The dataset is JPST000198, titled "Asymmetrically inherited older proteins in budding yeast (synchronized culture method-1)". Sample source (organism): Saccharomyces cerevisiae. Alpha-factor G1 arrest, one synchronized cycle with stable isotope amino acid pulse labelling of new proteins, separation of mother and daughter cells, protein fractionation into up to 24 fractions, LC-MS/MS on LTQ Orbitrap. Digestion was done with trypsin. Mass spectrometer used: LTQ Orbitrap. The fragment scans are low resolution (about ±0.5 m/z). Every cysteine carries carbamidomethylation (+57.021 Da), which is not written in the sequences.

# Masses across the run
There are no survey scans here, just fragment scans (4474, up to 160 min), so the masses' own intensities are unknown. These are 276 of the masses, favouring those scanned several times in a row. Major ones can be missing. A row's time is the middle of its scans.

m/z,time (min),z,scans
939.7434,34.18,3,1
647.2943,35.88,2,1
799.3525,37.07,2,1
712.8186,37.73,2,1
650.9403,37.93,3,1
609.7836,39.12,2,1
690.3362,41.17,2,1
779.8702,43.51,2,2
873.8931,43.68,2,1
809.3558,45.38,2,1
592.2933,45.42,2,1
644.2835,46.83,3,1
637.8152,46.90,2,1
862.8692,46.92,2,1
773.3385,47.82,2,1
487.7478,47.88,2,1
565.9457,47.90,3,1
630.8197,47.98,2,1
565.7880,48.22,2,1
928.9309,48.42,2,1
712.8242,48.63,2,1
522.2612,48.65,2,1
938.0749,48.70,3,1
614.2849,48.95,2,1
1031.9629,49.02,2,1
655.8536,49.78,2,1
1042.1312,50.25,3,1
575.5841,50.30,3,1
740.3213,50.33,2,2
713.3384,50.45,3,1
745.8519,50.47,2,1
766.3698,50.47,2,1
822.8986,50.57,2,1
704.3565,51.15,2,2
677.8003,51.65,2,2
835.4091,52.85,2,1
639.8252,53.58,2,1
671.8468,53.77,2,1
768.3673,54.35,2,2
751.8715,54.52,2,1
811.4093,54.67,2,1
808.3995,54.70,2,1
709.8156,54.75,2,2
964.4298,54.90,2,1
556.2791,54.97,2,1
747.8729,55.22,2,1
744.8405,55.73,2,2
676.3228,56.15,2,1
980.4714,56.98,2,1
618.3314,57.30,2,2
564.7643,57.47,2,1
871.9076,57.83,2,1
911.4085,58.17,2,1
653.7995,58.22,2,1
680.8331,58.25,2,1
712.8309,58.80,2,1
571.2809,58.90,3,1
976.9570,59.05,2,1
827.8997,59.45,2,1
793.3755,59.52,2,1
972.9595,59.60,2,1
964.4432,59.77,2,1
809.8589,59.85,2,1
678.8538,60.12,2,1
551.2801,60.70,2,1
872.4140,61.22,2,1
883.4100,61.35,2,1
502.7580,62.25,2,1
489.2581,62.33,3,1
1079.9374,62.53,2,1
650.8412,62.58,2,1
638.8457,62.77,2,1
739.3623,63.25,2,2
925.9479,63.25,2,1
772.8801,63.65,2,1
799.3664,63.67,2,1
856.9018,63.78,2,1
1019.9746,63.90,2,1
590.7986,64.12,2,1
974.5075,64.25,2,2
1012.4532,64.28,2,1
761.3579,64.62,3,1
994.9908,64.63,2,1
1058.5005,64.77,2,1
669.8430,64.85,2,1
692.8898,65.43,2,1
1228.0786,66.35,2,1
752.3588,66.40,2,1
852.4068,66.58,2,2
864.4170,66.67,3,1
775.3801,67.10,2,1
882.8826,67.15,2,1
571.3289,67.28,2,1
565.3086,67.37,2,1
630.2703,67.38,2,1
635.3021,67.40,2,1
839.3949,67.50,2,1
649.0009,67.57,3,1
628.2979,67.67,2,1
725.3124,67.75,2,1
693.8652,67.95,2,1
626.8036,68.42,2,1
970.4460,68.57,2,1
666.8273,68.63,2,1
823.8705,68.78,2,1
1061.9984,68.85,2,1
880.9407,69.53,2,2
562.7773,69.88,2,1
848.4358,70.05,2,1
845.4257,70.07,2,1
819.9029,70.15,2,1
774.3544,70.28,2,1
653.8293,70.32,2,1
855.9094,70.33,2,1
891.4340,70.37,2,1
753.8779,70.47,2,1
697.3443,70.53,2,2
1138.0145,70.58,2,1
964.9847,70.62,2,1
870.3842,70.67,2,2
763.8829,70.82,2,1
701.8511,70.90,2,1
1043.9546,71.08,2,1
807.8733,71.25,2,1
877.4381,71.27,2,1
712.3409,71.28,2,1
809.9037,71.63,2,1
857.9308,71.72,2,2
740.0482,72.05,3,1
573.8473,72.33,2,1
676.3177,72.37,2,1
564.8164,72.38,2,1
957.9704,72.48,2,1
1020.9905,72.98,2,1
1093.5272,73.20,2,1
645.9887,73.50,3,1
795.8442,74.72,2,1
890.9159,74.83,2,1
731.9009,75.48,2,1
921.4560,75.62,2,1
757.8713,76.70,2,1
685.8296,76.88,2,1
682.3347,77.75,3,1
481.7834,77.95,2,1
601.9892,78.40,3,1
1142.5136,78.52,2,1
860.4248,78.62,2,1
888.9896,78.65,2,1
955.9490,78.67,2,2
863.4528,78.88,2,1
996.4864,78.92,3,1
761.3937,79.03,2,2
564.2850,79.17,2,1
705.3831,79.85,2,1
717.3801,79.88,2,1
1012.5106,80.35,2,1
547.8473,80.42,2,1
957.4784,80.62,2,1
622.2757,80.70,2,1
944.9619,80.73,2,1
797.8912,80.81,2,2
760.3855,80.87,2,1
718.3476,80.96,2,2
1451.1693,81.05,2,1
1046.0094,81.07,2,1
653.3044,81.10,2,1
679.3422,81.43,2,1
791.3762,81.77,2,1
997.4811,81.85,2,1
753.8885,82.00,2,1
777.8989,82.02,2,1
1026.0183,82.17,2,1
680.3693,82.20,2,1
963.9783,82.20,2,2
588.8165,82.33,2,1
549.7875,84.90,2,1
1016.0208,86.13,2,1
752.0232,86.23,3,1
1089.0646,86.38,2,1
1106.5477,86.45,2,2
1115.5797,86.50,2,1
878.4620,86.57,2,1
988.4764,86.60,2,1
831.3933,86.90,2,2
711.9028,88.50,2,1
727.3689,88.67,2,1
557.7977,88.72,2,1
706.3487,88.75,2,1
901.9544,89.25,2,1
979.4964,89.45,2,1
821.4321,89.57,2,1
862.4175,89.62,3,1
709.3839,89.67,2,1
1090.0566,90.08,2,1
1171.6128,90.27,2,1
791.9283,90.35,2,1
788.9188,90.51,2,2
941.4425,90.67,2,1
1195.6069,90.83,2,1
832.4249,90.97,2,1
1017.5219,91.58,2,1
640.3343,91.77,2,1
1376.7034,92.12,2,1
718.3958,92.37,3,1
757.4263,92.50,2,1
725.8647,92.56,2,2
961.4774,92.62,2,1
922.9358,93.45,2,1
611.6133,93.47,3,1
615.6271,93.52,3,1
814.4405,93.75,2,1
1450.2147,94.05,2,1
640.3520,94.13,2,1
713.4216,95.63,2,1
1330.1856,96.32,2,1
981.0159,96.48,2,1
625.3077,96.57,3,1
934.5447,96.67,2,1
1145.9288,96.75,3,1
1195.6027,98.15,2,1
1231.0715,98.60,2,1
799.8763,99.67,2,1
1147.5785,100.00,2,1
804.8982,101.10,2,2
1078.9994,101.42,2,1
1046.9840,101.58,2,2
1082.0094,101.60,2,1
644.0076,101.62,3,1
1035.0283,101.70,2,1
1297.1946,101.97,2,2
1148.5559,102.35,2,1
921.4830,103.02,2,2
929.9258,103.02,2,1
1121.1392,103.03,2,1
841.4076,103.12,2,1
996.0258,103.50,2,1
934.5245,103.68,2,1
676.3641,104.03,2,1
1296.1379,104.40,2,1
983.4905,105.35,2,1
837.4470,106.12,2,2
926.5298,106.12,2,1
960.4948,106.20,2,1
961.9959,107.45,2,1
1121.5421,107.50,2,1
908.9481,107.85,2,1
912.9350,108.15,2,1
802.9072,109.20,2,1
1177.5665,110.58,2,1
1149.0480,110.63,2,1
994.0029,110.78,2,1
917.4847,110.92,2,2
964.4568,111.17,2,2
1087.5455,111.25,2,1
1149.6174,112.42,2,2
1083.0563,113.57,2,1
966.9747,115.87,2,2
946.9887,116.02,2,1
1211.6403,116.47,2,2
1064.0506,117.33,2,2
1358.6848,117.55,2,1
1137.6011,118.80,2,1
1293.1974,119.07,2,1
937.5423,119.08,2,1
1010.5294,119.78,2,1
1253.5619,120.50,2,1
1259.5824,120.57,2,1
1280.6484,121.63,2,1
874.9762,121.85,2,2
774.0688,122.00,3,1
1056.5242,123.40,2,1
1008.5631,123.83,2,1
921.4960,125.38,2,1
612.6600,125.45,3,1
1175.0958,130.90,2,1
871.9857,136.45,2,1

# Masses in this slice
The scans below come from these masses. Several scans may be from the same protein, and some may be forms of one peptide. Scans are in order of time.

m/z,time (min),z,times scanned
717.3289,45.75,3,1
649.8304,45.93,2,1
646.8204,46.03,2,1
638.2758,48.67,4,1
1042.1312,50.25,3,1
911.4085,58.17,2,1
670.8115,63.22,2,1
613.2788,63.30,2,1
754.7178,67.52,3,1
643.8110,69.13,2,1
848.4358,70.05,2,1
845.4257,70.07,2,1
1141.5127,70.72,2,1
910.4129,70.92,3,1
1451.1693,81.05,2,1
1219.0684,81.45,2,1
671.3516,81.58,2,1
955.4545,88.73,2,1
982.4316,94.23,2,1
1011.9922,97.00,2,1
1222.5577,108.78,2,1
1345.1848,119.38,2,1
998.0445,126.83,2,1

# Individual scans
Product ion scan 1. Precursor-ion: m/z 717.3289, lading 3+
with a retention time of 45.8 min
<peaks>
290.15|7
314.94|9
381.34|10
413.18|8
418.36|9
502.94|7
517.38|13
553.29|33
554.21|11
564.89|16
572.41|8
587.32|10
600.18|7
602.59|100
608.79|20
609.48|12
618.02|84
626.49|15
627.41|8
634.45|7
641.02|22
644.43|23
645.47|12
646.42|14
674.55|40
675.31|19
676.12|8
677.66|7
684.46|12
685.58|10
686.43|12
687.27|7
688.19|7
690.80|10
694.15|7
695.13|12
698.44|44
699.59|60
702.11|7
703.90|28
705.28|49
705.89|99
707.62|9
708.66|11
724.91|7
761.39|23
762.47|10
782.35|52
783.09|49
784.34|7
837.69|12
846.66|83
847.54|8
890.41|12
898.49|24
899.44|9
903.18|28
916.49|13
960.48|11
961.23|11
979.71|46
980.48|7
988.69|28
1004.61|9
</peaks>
Fragment annotation: 290.15 y2 +DR, 418.36 y3 +K, 517.38 y4 +V, 646.42 y5 +E, 761.39 y6 +D, 381.34 y6++, 890.41 y7 +E, 1004.61 y8 +N, 502.94 y8++, 553.29 y9++ +T, 618.02 y10++ +E, 724.91 y12++ +VD, 782.35 y13++ +D, 846.66 y14++ +K, 903.18 y15++ +I, 602.59 y15+++, 960.48 y16++ +D, 641.02 y16+++, 674.55 y17+++ +T, 587.32 b5, 916.49 b8 +DVD, 988.69 b17++, 684.46 b6-H2O, 898.49 b8-H2O, 686.43 b12-H2O++, 979.71 b17-H2O++, 564.89 y14+++ or b10-H2O++, 762.47 y6 isotope, 899.44 b8-H2O isotope
Top candidate: ETDIKDVDETNEDEVKDR
Assignment confidence: 99%
Source protein: Superkiller protein 3 (SKI3, P17883)

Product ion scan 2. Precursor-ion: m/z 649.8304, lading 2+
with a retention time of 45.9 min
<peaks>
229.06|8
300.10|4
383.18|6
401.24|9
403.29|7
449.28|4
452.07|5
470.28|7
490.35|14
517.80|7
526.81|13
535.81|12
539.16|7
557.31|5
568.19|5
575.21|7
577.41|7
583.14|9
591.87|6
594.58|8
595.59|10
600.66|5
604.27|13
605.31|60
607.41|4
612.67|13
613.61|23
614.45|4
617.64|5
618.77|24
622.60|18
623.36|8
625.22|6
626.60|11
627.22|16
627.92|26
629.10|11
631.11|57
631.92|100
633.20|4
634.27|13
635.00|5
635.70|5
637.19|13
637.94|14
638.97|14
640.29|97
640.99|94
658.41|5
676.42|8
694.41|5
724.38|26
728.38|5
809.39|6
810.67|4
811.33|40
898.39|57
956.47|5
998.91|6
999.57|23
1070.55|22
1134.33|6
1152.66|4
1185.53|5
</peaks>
Fragment annotation: 724.38 y7, 811.33 y8 +S, 898.39 y9 +S, 999.57 y10 +T, 1070.55 y11 +A, 535.81 y11++, 1185.53 y12 +D, 229.06 b2 +ID, 300.10 b3 +A, 401.24 b4 +T, 575.21 b6 +SS, 526.81 y11-H2O++, 383.18 b4-H2O, 470.28 b5-H2O, 557.31 b6-H2O, 640.99 precursor-H2O++
Top candidate: IDATSSLDSNAAK(+6)
Assignment confidence: 99%
Source protein: Pre-rRNA-processing protein IPI3 (IPI3, P53877)

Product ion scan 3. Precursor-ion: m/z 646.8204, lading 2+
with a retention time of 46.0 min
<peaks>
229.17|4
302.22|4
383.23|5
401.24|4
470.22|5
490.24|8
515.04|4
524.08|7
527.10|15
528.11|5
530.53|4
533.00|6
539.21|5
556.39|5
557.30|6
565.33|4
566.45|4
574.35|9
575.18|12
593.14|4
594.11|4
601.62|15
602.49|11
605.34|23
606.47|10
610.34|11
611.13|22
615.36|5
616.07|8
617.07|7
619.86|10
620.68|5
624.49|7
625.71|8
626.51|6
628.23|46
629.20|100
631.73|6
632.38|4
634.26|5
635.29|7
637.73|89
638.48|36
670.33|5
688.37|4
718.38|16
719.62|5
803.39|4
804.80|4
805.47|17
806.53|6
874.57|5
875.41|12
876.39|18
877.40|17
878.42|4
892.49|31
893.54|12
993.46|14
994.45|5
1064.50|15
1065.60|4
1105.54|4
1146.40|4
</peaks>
Against scan 2, this peptide measures about 6.02 Da lighter. The peaks in common include scan 2's b2, b4 and b6. Moved by the same mass: that scan's y7 to 718.38, y8 to 805.47, y9 to 892.49, y10 to 993.46, y11 to 1064.50.
Fragment annotation: 490.24 y5, 605.34 y6 +D, 718.38 y7 +L, 805.47 y8 +S, 892.49 y9 +S, 993.46 y10 +T, 1064.50 y11 +A, 229.17 b2 +ID, 401.24 b4 +AT, 575.18 b6 +SS, 688.37 b7 +L, 803.39 b8 +D, 1146.40 b12, 875.41 y9-NH3, 383.23 b4-H2O, 470.22 b5-H2O, 557.30 b6-H2O, 670.33 b7-H2O, 637.73 precursor-H2O++, 606.47 y6 isotope, 806.53 y8 isotope, 893.54 y9 isotope, 994.45 y10 isotope, 1065.60 y11 isotope
Top candidate: IDATSSLDSNAAK
Assignment confidence: 99%
Source protein: Pre-rRNA-processing protein IPI3 (IPI3, P53877)

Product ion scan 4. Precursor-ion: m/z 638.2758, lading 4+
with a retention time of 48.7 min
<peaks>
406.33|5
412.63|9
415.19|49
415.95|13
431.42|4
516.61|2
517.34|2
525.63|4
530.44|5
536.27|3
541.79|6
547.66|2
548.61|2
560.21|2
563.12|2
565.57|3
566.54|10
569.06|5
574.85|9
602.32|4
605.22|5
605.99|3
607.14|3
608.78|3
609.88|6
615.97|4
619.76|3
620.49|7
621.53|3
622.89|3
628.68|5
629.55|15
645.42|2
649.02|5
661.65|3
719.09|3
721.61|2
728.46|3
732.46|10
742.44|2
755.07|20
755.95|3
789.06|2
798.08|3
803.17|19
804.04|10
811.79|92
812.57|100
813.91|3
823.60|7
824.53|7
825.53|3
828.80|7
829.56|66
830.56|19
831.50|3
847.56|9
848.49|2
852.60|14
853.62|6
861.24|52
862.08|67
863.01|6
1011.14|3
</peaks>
Fragment annotation: 431.42 y3 +HLR(+6), 530.44 y4 +V, 645.42 y5 +D, 732.46 y6 +S, 829.56 y7 +P, 415.19 y7++, 755.07 b14++, 811.79 b15++ +N, 861.24 b16++ +V, 574.85 b16+++, 852.60 b16-H2O++, 803.17 b15-H2O++ or b15-NH3++, 830.56 y7 isotope
Top candidate: DADSHSDNDHDSPDNVPSDVHLR(+6)
Assignment confidence: 99%
Source protein: PAB1-binding protein 2 (PBP2, P38151)

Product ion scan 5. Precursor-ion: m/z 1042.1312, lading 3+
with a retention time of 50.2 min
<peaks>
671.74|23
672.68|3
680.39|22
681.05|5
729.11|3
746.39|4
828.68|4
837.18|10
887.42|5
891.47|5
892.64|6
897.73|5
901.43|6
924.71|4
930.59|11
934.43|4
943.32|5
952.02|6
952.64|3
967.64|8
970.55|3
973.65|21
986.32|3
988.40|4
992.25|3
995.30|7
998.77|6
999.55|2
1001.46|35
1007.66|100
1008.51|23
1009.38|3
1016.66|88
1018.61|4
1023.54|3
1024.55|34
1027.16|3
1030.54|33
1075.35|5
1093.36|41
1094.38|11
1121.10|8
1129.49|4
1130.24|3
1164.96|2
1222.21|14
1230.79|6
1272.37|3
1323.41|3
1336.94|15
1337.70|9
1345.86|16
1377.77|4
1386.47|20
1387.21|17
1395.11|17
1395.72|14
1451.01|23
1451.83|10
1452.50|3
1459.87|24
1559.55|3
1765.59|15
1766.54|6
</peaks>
Fragment annotation: 1093.36 y10, 1323.41 y12 +TE, 1452.50 y13 +E, 1765.59 y16 +PTD, 746.39 b6, 680.39 b13++, 837.18 b16++ +PTD, 901.43 b17++ +E, 952.02 b18++ +T, 1016.66 b19++ +E, 1129.49 b21++ +PE, 1345.86 b25++, 1395.11 b26++ +V, 930.59 b26+++, 1459.87 b27++ +E, 973.65 b27+++, 1075.35 y10-H2O, 1222.21 y11 or b23-NH3++, 1336.94 b25-H2O++ or b25-NH3++, 1386.47 b26-H2O++ or b26-NH3++, 1451.01 b27-NH3++ or b27-H2O++, 1094.38 y10 isotope, 1766.54 y16 isotope
Top candidate: QQHRPVPATSAGEPTDETEPESDTEVETS
Assignment confidence: 90%
Source protein: G1-specific transcriptional repressor WHI5 (WHI5, Q12416)

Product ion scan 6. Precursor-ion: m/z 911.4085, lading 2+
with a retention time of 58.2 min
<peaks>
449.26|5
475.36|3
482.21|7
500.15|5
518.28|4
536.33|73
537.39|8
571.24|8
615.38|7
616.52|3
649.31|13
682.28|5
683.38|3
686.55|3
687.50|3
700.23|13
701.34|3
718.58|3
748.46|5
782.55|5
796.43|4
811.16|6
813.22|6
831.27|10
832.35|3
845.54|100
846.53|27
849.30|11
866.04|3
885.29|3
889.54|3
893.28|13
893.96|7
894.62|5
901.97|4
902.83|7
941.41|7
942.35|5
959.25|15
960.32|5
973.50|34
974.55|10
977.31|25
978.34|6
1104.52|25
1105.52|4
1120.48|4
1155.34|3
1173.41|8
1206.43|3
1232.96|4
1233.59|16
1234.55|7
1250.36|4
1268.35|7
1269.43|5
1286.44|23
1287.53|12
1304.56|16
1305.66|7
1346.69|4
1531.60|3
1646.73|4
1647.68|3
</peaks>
Fragment annotation: 449.26 y3 +NCR, 536.33 y4 +S, 649.31 y5 +I, 748.46 y6 +V, 845.54 y7 +P, 973.50 y8 +Q, 1104.52 y9 +M, 1233.59 y10 +E, 1304.56 y11 +A, 782.55 y14++ +STA, 849.30 b8, 977.31 b9 +Q, 1173.41 b11 +PV, 1286.44 b12 +I, 1647.68 b15 +SNC, 500.15 b5-H2O, 571.24 b6-H2O, 700.23 b7-H2O, 831.27 b8-H2O, 959.25 b9-H2O, 537.39 y4 isotope, 701.34 b7-H2O isotope, 832.35 b8-H2O isotope, 846.53 y7 isotope, 974.55 y8 isotope, 978.34 b9 isotope, 1105.52 y9 isotope, 1234.55 y10 isotope, 1305.66 y11 isotope
Top candidate: EESTAAEMQPVISNCR
Assignment confidence: 99%
Source protein: Kinesin-like protein KIP3 (KIP3, P53086)

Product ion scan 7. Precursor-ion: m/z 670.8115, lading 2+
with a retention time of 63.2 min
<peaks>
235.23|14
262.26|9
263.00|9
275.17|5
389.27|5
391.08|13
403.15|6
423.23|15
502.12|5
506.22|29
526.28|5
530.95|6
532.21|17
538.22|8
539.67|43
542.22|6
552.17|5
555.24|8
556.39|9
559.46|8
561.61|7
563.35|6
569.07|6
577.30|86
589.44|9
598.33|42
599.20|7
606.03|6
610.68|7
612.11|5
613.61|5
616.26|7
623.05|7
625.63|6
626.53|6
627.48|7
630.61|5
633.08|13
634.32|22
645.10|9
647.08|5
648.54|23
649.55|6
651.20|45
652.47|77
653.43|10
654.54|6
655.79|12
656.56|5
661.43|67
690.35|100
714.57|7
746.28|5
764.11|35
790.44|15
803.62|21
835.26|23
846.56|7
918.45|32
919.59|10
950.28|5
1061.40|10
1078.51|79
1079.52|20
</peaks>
Fragment annotation: 262.26 y2 +SR, 391.08 y3 +E, 506.22 y4 +D, 577.30 y5 +A, 690.35 y6 +I, 803.62 y7 +I, 918.45 y8 +D, 1078.51 y9 +C, 539.67 y9++, 589.44 y10++ +V, 263.00 b2 +YV, 423.23 b3 +C, 538.22 b4 +D, 651.20 b5 +I, 835.26 b7 +IA, 950.28 b8 +D, 746.28 b6-H2O, 235.23 a2, 1061.40 b9-H2O or y9-NH3, 661.43 precursor-H2O++, 919.59 y8 isotope
Top candidate: YVCDIIADESR
Assignment confidence: 99%
Source protein: Conserved oligomeric Golgi complex subunit 4 (COG4, Q06096)

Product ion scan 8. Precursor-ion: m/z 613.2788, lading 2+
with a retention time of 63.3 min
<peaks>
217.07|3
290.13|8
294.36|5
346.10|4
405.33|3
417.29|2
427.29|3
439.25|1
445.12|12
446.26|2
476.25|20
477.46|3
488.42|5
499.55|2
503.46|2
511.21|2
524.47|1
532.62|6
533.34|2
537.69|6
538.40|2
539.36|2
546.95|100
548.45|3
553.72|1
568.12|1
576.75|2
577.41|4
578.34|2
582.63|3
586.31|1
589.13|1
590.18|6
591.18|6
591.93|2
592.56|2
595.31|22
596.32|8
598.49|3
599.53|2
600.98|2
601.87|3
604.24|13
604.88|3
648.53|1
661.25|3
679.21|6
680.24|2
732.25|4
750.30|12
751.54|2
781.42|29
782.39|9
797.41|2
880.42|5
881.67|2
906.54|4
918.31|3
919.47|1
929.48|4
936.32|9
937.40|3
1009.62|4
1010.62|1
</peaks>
Fragment annotation: 290.13 y2 +RD, 476.25 y3 +W, 781.42 y6 +YAA, 880.42 y7 +V, 1009.62 y8 +E, 217.07 b2 +TD, 346.10 b3 +E, 445.12 b4 +V, 679.21 b6 +YA, 750.30 b7 +A, 936.32 b8 +W, 427.29 b4-H2O, 590.18 b5-H2O, 661.25 b6-H2O, 732.25 b7-H2O, 918.31 b8-H2O, 546.95 b9++ or y4, 604.24 precursor-H2O++, 446.26 b4 isotope, 680.24 b6 isotope, 782.39 y6 isotope, 919.47 b8-H2O isotope, 937.40 b8 isotope, 1010.62 y8 isotope
Top candidate: TDEVYAAWRD
Assignment confidence: 99%
Source protein: tRNA N6-adenosine threonylcarbamoyltransferase (KAE1, P36132)

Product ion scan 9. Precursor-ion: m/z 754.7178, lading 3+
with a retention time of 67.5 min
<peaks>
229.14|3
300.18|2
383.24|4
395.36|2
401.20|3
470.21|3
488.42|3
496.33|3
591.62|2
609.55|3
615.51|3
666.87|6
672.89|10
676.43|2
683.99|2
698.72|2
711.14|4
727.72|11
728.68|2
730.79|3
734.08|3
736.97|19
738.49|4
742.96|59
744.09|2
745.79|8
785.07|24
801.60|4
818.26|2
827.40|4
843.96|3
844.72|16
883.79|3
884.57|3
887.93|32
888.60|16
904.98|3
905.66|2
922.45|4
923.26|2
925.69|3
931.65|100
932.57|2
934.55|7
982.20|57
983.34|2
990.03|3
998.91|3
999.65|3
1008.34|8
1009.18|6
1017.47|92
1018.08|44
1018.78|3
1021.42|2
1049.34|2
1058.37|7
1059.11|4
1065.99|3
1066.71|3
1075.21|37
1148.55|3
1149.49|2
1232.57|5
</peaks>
Fragment annotation: 982.20 y8, 844.72 y15++, 887.93 y16++ +S, 931.65 y17++ +S, 1017.47 y19++ +AT, 827.40 b16++, 883.79 b17++ +I, 998.91 b19++ +TE, 785.07 b8-H2O, 672.89 y19-H2O+++ or y19-NH3+++, 1075.21 b11 or y20++, 983.34 y8 isotope
Top candidate: IDATSSLDSNAAK(+6)DEEITELK(+6)
Assignment confidence: 99%
Source protein: Pre-rRNA-processing protein IPI3 (IPI3, P53877)

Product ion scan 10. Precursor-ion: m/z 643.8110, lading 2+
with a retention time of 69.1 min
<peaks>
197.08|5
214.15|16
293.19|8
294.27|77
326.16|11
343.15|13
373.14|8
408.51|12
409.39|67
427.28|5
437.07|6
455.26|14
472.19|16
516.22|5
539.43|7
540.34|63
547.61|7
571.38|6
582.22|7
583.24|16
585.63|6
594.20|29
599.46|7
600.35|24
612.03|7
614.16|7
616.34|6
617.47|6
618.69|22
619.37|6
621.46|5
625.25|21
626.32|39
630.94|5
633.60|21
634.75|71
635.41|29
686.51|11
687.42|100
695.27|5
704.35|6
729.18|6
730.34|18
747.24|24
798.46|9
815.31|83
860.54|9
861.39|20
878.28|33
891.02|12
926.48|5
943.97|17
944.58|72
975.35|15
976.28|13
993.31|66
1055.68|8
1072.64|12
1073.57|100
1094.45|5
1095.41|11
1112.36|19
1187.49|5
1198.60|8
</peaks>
Fragment annotation: 294.27 y2 +LR(+6), 409.39 y3 +D, 540.34 y4 +M, 687.42 y5 +F, 815.31 y6 +Q, 408.51 y6++, 944.58 y7 +E, 1073.57 y8 +E, 1187.49 y9 +N, 594.20 y9++, 214.15 b2 +VN, 343.15 b3 +E, 472.19 b4 +E, 600.35 b5 +Q, 747.24 b6 +F, 878.28 b7 +M, 993.31 b8 +D, 798.46 y6-NH3, 926.48 y7-H2O, 197.08 b2-NH3, 326.16 b3-NH3, 455.26 b4-NH3, 582.22 b5-H2O, 583.24 b5-NH3, 729.18 b6-H2O, 730.34 b6-NH3, 860.54 b7-H2O, 861.39 b7-NH3, 975.35 b8-H2O, 634.75 precursor-H2O++
Top candidate: VNEEQFMDLR(+6)
Assignment confidence: 99%
Source protein: Ribosomal RNA-processing protein 12 (RRP12, Q12754)

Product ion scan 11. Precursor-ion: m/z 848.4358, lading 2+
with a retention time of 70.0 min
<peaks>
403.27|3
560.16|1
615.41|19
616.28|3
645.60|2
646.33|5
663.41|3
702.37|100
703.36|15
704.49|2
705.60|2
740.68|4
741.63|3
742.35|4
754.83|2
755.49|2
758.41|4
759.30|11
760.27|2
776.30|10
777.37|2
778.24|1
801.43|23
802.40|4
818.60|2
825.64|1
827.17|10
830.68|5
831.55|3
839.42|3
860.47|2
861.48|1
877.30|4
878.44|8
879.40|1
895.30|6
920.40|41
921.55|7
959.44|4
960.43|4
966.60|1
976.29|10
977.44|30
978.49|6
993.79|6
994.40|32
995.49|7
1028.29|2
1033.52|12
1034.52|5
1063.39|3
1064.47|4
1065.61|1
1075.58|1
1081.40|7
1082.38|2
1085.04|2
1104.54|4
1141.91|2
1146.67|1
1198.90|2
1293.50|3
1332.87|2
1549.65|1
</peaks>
Fragment annotation: 920.40 y10, 1033.52 y11 +I, 1104.54 y12 +A, 663.41 b6, 776.30 b7 +I, 646.33 b6-NH3, 758.41 b7-H2O, 759.30 b7-NH3, 839.42 precursor-H2O++, 760.27 b7-NH3 isotope, 777.37 b7 isotope, 921.55 y10 isotope, 1034.52 y11 isotope
Top candidate: TDFNNAILVSPDAGGAK(+6)
Assignment confidence: 60%
Next best: something unlisted [40%]
Source protein: Ribose-phosphate pyrophosphokinase 2 (PRS2, P38620), if the peptide is right

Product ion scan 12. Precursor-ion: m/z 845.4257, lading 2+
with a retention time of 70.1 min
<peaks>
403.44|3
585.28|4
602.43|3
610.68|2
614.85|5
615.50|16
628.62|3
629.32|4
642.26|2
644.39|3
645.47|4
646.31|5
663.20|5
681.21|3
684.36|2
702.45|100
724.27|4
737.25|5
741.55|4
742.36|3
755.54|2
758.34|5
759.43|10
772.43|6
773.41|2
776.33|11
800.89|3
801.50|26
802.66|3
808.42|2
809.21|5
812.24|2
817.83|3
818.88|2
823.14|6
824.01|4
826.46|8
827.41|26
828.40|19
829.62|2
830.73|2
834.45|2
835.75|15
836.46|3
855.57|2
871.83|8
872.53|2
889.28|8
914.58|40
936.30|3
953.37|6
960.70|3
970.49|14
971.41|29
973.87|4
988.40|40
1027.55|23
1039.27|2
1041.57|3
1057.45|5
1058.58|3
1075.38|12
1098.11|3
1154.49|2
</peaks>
Fragment annotation: 615.50 y7, 702.45 y8 +S, 801.50 y9 +V, 914.58 y10 +L, 1027.55 y11 +I, 663.20 b6, 776.33 b7 +I, 889.28 b8 +L, 988.40 b9 +V, 1075.38 b10 +S, 684.36 y8-H2O, 646.31 b6-NH3, 758.34 b7-H2O, 759.43 b7-NH3, 970.49 b9-H2O, 971.41 b9-NH3, 1057.45 b10-H2O, 1154.49 b11-H2O, 802.66 y9 isotope
Top candidate: TDFNNAILVSPDAGGAK
Assignment confidence: 90%
Source protein: Ribose-phosphate pyrophosphokinase 2 (PRS2, P38620)

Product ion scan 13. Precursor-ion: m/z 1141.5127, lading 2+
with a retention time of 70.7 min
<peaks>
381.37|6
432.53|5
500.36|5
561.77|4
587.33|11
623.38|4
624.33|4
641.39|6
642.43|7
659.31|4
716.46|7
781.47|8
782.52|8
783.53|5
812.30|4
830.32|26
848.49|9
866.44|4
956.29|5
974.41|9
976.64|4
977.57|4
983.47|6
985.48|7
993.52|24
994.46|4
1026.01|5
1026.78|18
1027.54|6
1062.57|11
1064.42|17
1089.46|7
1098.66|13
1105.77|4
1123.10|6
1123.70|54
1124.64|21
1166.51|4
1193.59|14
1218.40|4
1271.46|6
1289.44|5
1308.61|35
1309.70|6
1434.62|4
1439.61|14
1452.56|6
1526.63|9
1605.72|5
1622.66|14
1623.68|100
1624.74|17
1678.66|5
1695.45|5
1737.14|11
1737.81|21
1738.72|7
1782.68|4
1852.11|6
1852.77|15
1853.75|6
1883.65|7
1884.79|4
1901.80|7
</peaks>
Fragment annotation: 500.36 y4, 587.33 y5 +S, 716.46 y6 +E, 830.32 y7 +N, 993.52 y8 +Y, 1064.42 y9 +A, 1193.59 y10 +E, 1308.61 y11 +D, 1439.61 y12 +M, 1526.63 y13 +S, 1623.68 y14 +P, 1737.81 y15 +N, 1852.77 y16 +D, 983.47 y17++ +I, 1026.78 y18++ +S, 1062.57 y19++ +A, 659.31 b7, 974.41 b10 +PSM, 1089.46 b11 +D, 1218.40 b12 +E, 1289.44 b13 +A, 1452.56 b14 +Y, 1782.68 b17 +NES, 1605.72 y14-H2O, 641.39 b7-H2O, 1271.46 b13-H2O, 1434.62 b14-H2O, 1678.66 b16-NH3, 994.46 y8 isotope, 1309.70 y11 isotope, 1624.74 y14 isotope, 1738.72 y15 isotope, 1853.75 y16 isotope
Top candidate: ASASIDNPSMDEAYNESLYAK(+6)
Assignment confidence: 99%
Source protein: Deoxyribonuclease Tat-D (YBL055C, P34220)

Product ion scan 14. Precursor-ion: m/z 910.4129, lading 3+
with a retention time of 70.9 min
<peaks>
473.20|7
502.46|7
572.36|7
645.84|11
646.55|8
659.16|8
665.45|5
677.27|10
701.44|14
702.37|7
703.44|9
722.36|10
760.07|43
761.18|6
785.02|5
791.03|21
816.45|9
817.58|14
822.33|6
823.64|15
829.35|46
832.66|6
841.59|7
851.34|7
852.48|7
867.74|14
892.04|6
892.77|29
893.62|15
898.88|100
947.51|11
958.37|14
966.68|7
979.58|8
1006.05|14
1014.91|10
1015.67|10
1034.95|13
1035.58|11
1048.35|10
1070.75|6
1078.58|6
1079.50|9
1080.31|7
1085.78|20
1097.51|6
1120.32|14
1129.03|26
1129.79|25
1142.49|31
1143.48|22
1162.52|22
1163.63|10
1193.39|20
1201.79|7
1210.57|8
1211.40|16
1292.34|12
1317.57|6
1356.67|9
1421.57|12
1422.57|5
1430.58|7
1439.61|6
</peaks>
Fragment annotation: 572.36 y4, 701.44 y5 +E, 816.45 y6 +D, 947.51 y7 +M, 1048.35 y8 +T, 1162.52 y9 +N, 645.84 y10++ +K, 703.44 y11++ +D, 760.07 y12++ +L, 817.58 y13++ +D, 966.68 y16++ +QGL, 1034.95 y17++ +H, 1085.78 y18++ +T, 791.03 y20+++ +LS, 829.35 y21+++ +D, 867.74 y22+++ +D, 1211.40 b11, 1439.61 b13 +LD, 841.59 b15++ +KN, 892.04 b16++ +T, 1014.91 b18++ +MD, 677.27 b18+++, 1210.57 b21++ +EVY, 1292.34 b22++ +Y, 1078.58 b10-H2O, 1421.57 b13-H2O, 1006.05 b18-H2O++, 1079.50 b19++ or b10-NH3, 1120.32 b20-H2O++ or y19-H2O++, 1129.03 y19++ or b20++, 702.37 y5 isotope, 1163.63 y9 isotope, 1422.57 b13-H2O isotope
Top candidate: EDDLSTHQGLDLDKNTMDEVYYK
Assignment confidence: 99%
Source protein: Rab GDP-dissociation inhibitor (GDI1, P39958)

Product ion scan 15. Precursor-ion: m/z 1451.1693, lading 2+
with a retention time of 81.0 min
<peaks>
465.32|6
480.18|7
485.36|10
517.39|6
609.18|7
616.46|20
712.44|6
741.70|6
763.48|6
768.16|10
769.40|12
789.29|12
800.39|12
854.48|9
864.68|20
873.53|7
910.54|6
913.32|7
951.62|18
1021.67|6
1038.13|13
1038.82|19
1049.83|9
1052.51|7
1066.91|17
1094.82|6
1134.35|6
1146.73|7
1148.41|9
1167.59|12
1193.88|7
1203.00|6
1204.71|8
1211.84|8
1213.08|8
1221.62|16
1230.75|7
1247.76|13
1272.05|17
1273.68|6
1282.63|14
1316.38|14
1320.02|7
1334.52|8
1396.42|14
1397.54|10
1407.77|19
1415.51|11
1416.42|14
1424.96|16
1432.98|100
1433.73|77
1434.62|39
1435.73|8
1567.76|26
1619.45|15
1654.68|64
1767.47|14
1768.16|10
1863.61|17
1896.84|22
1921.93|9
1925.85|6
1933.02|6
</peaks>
Fragment annotation: 616.46 y6, 763.48 y7 +F, 864.68 y8 +T, 951.62 y9 +S, 1038.82 y10 +S, 1167.59 y11 +E, 1282.63 y12 +D, 1396.42 y13 +N, 1567.76 y15 +GN, 1654.68 y16 +S, 1896.84 y18 +EL, 1221.62 y24++, 1272.05 y25++ +T, 1407.77 y28++ +SAL, 789.29 b9, 1134.35 b12 +TDE, 1247.76 b13 +L, 1334.52 b14 +S, 1619.45 b17 +GNN, 1863.61 b19 +DE, 1021.67 y10-NH3, 873.53 b10-NH3, 1230.75 b13-NH3, 1397.54 y13 isotope
Top candidate: SSALTASGNTDELSGNNDESSTFGISALR
Assignment confidence: 99%
Source protein: Actin-related protein 2/3 complex subunit 1 (ARC40, P38328)

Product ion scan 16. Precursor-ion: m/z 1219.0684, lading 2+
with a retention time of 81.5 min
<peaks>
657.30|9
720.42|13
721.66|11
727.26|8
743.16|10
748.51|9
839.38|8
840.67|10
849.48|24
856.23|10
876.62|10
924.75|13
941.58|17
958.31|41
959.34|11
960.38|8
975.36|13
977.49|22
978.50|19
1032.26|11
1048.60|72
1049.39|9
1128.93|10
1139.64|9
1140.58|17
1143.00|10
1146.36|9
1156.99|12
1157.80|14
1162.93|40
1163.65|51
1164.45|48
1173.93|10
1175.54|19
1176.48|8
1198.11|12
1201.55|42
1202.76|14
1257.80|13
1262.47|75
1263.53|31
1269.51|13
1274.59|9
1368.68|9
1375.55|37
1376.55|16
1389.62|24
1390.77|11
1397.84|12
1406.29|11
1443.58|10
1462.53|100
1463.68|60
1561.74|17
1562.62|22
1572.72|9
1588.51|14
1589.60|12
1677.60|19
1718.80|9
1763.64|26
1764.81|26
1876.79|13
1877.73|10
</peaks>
Fragment annotation: 720.42 y6, 849.48 y7 +E, 977.49 y8 +Q, 1048.60 y9 +A, 1163.65 y10 +D, 1262.47 y11 +V, 1375.55 y12 +I, 1462.53 y13 +S, 1561.74 y14 +V, 1763.64 y16 +SD, 1876.79 y17 +I, 975.36 b9, 1175.54 b11 +SI, 1274.59 b12 +V, 1389.62 b13 +D, 1146.36 y10-NH3, 657.30 b6-NH3, 958.31 b9-NH3, 1443.58 b14-NH3, 959.34 b9-NH3 isotope, 1176.48 b11 isotope, 1263.53 y11 isotope, 1376.55 y12 isotope, 1390.77 b13 isotope, 1463.68 y13 isotope, 1764.81 y16 isotope, 1877.73 y17 isotope
Top candidate: NNFGQISDVSIVDAQENEICGK
Assignment confidence: 99%
Source protein: Probable proline--tRNA ligase, mitochondrial (AIM10, P39965)

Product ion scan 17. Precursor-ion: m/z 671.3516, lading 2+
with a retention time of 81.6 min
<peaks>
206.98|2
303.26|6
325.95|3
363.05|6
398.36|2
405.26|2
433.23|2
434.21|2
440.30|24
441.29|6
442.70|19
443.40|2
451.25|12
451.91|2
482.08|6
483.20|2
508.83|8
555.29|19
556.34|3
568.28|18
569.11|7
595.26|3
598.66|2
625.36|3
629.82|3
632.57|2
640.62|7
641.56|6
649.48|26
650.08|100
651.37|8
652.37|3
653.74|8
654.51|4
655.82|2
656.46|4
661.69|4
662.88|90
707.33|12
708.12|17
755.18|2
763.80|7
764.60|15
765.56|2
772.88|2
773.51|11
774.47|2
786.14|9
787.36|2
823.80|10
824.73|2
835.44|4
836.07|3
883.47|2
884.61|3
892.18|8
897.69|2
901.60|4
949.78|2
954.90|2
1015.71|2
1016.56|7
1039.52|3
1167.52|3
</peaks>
Fragment annotation: 303.26 y2 +QR, 773.51 y6, 901.60 y7 +Q, 451.25 y7++, 656.46 b6, 1039.52 b9 +ARR, 1167.52 b10 +Q, 884.61 y7-NH3, 774.47 y6 isotope
Top candidate: EVDPQSARRQR
Assignment confidence: 85%
Next best: EVPDQSARRQR [10%]
Source protein: Protein SDS24 (SDS24, P38314)

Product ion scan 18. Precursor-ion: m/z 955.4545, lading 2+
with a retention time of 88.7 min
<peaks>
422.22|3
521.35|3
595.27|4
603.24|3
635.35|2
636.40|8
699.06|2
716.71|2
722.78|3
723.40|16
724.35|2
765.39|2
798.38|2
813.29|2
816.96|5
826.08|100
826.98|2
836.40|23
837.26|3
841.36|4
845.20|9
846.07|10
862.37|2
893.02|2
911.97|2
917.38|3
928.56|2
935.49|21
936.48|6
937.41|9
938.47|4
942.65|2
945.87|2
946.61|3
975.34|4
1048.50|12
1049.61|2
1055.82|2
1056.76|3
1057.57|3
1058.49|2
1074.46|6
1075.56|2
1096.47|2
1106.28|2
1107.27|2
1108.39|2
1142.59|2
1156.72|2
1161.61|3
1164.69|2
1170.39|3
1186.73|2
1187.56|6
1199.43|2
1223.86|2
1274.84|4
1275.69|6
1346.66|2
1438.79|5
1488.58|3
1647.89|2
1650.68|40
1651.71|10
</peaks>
Fragment annotation: 422.22 y3 +CDK, 521.35 y4 +V, 636.40 y5 +D, 723.40 y6 +S, 836.40 y7 +L, 935.49 y8 +V, 1048.50 y9 +I, 1161.61 y10 +L, 1275.69 y11 +N, 1438.79 y12 +Y, 1650.68 y14 +PD, 826.08 y14++, 635.35 b5, 975.34 b8 +NLI, 1074.46 b9 +V, 1187.56 b10 +L, 1274.84 b11 +S, 1488.58 b13 +DV, 917.38 y8-H2O, 845.20 b7-NH3, 946.61 precursor-H2O++, 724.35 y6 isotope, 837.26 y7 isotope, 936.48 y8 isotope, 1049.61 y9 isotope, 1075.56 b9 isotope, 1651.71 y14 isotope
Top candidate: CVPDYNLIVLSDVCDK
Assignment confidence: 99%
Source protein: Vacuolar protein sorting/targeting protein VPS10 (PEP1, P32319)

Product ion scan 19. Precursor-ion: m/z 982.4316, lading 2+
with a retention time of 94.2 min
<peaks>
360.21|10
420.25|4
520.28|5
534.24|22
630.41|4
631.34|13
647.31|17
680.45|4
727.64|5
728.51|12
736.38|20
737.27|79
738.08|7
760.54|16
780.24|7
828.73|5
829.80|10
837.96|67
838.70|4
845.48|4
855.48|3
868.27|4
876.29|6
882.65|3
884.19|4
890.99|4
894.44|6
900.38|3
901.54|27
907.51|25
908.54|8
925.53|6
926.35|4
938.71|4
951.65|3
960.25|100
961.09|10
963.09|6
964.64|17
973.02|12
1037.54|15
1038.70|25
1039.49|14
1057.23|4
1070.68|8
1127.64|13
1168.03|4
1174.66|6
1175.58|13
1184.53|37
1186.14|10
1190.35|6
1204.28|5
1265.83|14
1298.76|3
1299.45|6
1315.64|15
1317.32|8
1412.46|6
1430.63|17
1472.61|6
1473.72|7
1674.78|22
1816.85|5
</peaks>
Fragment annotation: 420.25 y4, 647.31 y6 +IN, 760.54 y7 +I, 907.51 y8 +F, 1070.68 y9 +Y, 1127.64 y10 +G, 1184.53 y11 +G, 1315.64 y12 +M, 1674.78 y15 +PFD, 837.96 y15++, 780.24 b6, 894.44 b8 +GG, 630.41 y6-NH3, 1298.76 y12-NH3, 1816.85 y16-H2O, 631.34 b5-H2O, 876.29 b8-H2O, 1299.45 b11-H2O, 534.24 b4 or y5, 1430.63 y13 or b12, 908.54 y8 isotope
Top candidate: ECPFDMGGYFIINGSEK
Assignment confidence: 99%
Source protein: DNA-directed RNA polymerase II subunit RPB2 (RPB2, P08518)

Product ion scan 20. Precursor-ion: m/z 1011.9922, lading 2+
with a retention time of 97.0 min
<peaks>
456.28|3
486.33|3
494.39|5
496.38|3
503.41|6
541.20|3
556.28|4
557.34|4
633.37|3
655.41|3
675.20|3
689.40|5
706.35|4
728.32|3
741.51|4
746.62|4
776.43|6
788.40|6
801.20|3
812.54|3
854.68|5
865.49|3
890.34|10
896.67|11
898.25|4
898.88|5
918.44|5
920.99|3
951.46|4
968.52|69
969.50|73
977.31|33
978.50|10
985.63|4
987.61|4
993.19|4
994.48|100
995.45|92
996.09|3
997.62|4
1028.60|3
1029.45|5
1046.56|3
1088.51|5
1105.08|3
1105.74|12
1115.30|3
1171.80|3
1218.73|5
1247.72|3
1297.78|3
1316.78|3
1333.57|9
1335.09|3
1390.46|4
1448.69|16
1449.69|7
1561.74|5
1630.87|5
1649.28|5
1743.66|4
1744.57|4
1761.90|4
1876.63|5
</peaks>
Fragment annotation: 503.41 y4, 689.40 y5 +W, 776.43 y6 +S, 890.34 y7 +N, 977.31 y8 +S, 1105.74 y9 +Q, 1218.73 y10 +L, 1333.57 y11 +D, 1448.69 y12 +D, 1561.74 y13 +L, 918.44 b8, 1046.56 b9 +Q, 1247.72 b11 +SN, 1761.90 b15, 486.33 y4-NH3, 1088.51 y9-NH3, 788.40 b7-NH3, 1028.60 b9-H2O, 1029.45 b9-NH3, 1630.87 b14-H2O, 978.50 y8 isotope, 1449.69 y12 isotope
Top candidate: INSFLDDLQSNSWQLDK
Assignment confidence: 99%
Source protein: Vacuolar import and degradation protein 22 (VID22, Q05934)

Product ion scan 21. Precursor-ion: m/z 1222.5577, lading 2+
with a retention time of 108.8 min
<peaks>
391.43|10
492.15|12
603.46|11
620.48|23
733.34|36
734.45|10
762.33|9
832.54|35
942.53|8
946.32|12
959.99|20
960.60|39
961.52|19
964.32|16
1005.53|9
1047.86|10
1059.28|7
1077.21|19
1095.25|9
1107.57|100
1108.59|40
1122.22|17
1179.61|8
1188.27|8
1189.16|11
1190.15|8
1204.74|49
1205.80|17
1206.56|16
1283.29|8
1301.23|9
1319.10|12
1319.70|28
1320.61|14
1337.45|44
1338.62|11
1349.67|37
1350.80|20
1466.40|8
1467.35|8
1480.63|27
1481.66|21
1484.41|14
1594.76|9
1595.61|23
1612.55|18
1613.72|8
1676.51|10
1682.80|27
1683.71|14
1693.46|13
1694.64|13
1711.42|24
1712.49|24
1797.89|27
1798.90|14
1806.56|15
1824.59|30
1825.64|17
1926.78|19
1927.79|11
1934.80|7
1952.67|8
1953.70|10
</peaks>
Fragment annotation: 492.15 y4, 620.48 y5 +Q, 733.34 y6 +I, 832.54 y7 +V, 960.60 y8 +Q, 1107.57 y9 +F, 1349.67 y11 +EI, 1480.63 y12 +M, 1682.80 y14 +SD, 1797.89 y15 +D, 1926.78 y16 +E, 1122.22 y19++ +MGQ, 762.33 b8, 964.32 b10 +SD, 1095.25 b11 +M, 1337.45 b13 +EI, 1484.41 b14 +F, 1612.55 b15 +Q, 1711.42 b16 +V, 1824.59 b17 +I, 1952.67 b18 +Q, 942.53 y8-H2O, 946.32 b10-H2O, 1077.21 b11-H2O, 1466.40 b14-H2O, 1693.46 b16-H2O, 1806.56 b17-H2O, 1934.80 b18-H2O, 1595.61 y13 or b15-NH3, 734.45 y6 isotope, 961.52 y8 isotope, 1108.59 y9 isotope, 1338.62 b13 isotope, 1350.80 y11 isotope, 1467.35 b14-H2O isotope, 1481.66 y12 isotope, 1613.72 b15 isotope, 1683.71 y14 isotope, 1712.49 b16 isotope, 1798.90 y15 isotope, 1825.64 b17 isotope, 1927.79 y16 isotope, 1953.70 b18 isotope
Top candidate: GGSMGQEDSDMEIFQVIQTFPK
Assignment confidence: 99%
Source protein: GTPase-activating protein GYP3 (MSB3, P48566)

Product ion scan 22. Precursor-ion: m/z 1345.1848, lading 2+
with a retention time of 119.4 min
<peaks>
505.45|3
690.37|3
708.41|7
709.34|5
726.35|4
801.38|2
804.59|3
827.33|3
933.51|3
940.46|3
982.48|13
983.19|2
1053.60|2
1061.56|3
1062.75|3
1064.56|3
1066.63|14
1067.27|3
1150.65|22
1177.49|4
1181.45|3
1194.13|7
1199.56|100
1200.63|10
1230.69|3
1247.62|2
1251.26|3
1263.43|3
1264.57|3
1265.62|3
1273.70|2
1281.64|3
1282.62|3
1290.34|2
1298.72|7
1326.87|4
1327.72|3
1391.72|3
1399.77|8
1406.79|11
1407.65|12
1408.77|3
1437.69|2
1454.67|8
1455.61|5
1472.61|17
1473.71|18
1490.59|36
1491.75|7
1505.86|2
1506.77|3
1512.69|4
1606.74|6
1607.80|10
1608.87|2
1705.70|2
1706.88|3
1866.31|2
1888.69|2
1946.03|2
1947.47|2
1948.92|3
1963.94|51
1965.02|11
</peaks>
Fragment annotation: 801.38 y7, 1199.56 y10 +PWD, 1298.72 y11 +V, 1399.77 y12 +T, 1512.69 y13 +L, 1963.94 y17, 982.48 y17++, 1066.63 y19++ +PA, 1150.65 y21++ +PA, 1194.13 y22++ +S, 1251.26 y23++ +N, 726.35 b8, 1177.49 b12, 1391.72 b14 +LT, 1490.59 b15 +V, 1888.69 b18 +PWD, 1181.45 y10-H2O, 1281.64 y11-NH3, 1946.03 y17-H2O, 708.41 b8-H2O, 1472.61 b15-H2O, 1473.71 b15-NH3, 1200.63 y10 isotope, 1282.62 y11-NH3 isotope, 1491.75 b15 isotope, 1965.02 y17 isotope
Top candidate: STNSPAPAPPQELTVPWDDIEALLK
Assignment confidence: 90%
Source protein: Ubiquitin-like protein MDY2 (MDY2, Q12285)

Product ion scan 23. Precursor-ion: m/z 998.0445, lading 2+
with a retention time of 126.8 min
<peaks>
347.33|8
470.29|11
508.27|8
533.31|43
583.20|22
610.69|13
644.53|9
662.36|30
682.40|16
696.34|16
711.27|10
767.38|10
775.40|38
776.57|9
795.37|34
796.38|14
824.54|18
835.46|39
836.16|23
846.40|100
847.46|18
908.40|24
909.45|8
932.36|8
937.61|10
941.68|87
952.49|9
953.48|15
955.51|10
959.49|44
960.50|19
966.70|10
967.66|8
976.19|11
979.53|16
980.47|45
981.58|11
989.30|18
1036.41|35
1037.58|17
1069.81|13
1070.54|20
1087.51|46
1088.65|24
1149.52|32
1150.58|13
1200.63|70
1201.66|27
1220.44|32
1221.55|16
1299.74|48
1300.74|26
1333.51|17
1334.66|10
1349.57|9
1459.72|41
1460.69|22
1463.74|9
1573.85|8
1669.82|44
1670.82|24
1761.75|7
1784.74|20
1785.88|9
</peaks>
Fragment annotation: 347.33 y3 +ISK, 533.31 y5 +GE, 662.36 y6 +E, 775.40 y7 +L, 846.40 y8 +A, 959.49 y9 +I, 1087.51 y10 +Q, 1200.63 y11 +I, 1299.74 y12 +V, 1459.72 y13 +C, 1669.82 y15 +PL, 835.46 y15++, 941.68 y17++ +PD, 696.34 b6, 795.37 b7 +V, 908.40 b8 +I, 1036.41 b9 +Q, 1149.52 b10 +I, 1761.75 b16, 1070.54 y10-NH3, 932.36 y17-H2O++, 508.27 a5, 767.38 a7, 989.30 precursor-H2O++, 776.57 y7 isotope, 796.38 b7 isotope, 847.46 y8 isotope, 909.45 b8 isotope, 960.50 y9 isotope, 1037.58 b9 isotope, 1088.65 y10 isotope, 1150.58 b10 isotope, 1201.66 y11 isotope, 1300.74 y12 isotope, 1460.69 y13 isotope, 1670.82 y15 isotope
Top candidate: IPDPLCVIQIALEGEISK
Assignment confidence: 99%
Source protein: RNA cytidine acetyltransferase (KRE33, P53914)

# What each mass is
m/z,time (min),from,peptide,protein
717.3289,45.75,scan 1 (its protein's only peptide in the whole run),ETDIKDVDETNEDEVKDR,SKI3 (rests on one peptide)
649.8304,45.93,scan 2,IDATSSLDSNAAK(+6),IPI3
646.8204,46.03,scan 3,IDATSSLDSNAAK,IPI3
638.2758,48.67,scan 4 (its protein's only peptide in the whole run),DADSHSDNDHDSPDNVPSDVHLR(+6),PBP2 (rests on one peptide)
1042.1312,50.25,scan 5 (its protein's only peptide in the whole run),QQHRPVPATSAGEPTDETEPESDTEVETS,WHI5 (rests on one peptide)
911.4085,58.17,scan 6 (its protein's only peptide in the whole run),EESTAAEMQPVISNCR,KIP3 (rests on one peptide)
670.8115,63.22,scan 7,YVCDIIADESR,COG4
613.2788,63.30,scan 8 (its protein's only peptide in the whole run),TDEVYAAWRD,KAE1 (rests on one peptide)
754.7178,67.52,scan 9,IDATSSLDSNAAK(+6)DEEITELK(+6),IPI3
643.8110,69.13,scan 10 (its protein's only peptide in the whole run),VNEEQFMDLR(+6),RRP12 (rests on one peptide)
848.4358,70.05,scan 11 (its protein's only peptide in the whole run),TDFNNAILVSPDAGGAK(+6) (uncertain),"PRS2, if the peptide is right (rests on one peptide)"
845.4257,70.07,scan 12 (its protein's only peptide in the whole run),TDFNNAILVSPDAGGAK,PRS2 (rests on one peptide)
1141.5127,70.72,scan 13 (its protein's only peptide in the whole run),ASASIDNPSMDEAYNESLYAK(+6),YBL055C (rests on one peptide)
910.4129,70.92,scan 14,EDDLSTHQGLDLDKNTMDEVYYK,GDI1
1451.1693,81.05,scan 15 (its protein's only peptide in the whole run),SSALTASGNTDELSGNNDESSTFGISALR,ARC40 (rests on one peptide)
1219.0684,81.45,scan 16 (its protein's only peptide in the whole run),NNFGQISDVSIVDAQENEICGK,AIM10 (rests on one peptide)
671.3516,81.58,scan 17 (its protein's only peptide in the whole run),EVDPQSARRQR,SDS24 (rests on one peptide)
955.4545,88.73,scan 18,CVPDYNLIVLSDVCDK,PEP1
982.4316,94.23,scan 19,ECPFDMGGYFIINGSEK,RPB2
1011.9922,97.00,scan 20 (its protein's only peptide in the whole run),INSFLDDLQSNSWQLDK,VID22 (rests on one peptide)
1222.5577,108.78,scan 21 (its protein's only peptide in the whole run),GGSMGQEDSDMEIFQVIQTFPK,MSB3 (rests on one peptide)
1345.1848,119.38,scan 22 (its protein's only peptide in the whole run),STNSPAPAPPQELTVPWDDIEALLK,MDY2 (rests on one peptide)
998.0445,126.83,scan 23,IPDPLCVIQIALEGEISK,KRE33

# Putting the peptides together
- Scans 2, 3 and 9: 2 peptides of Pre-rRNA-processing protein IPI3 (IPI3, P53877). These scans cover residues 504-524 of its 555 residues.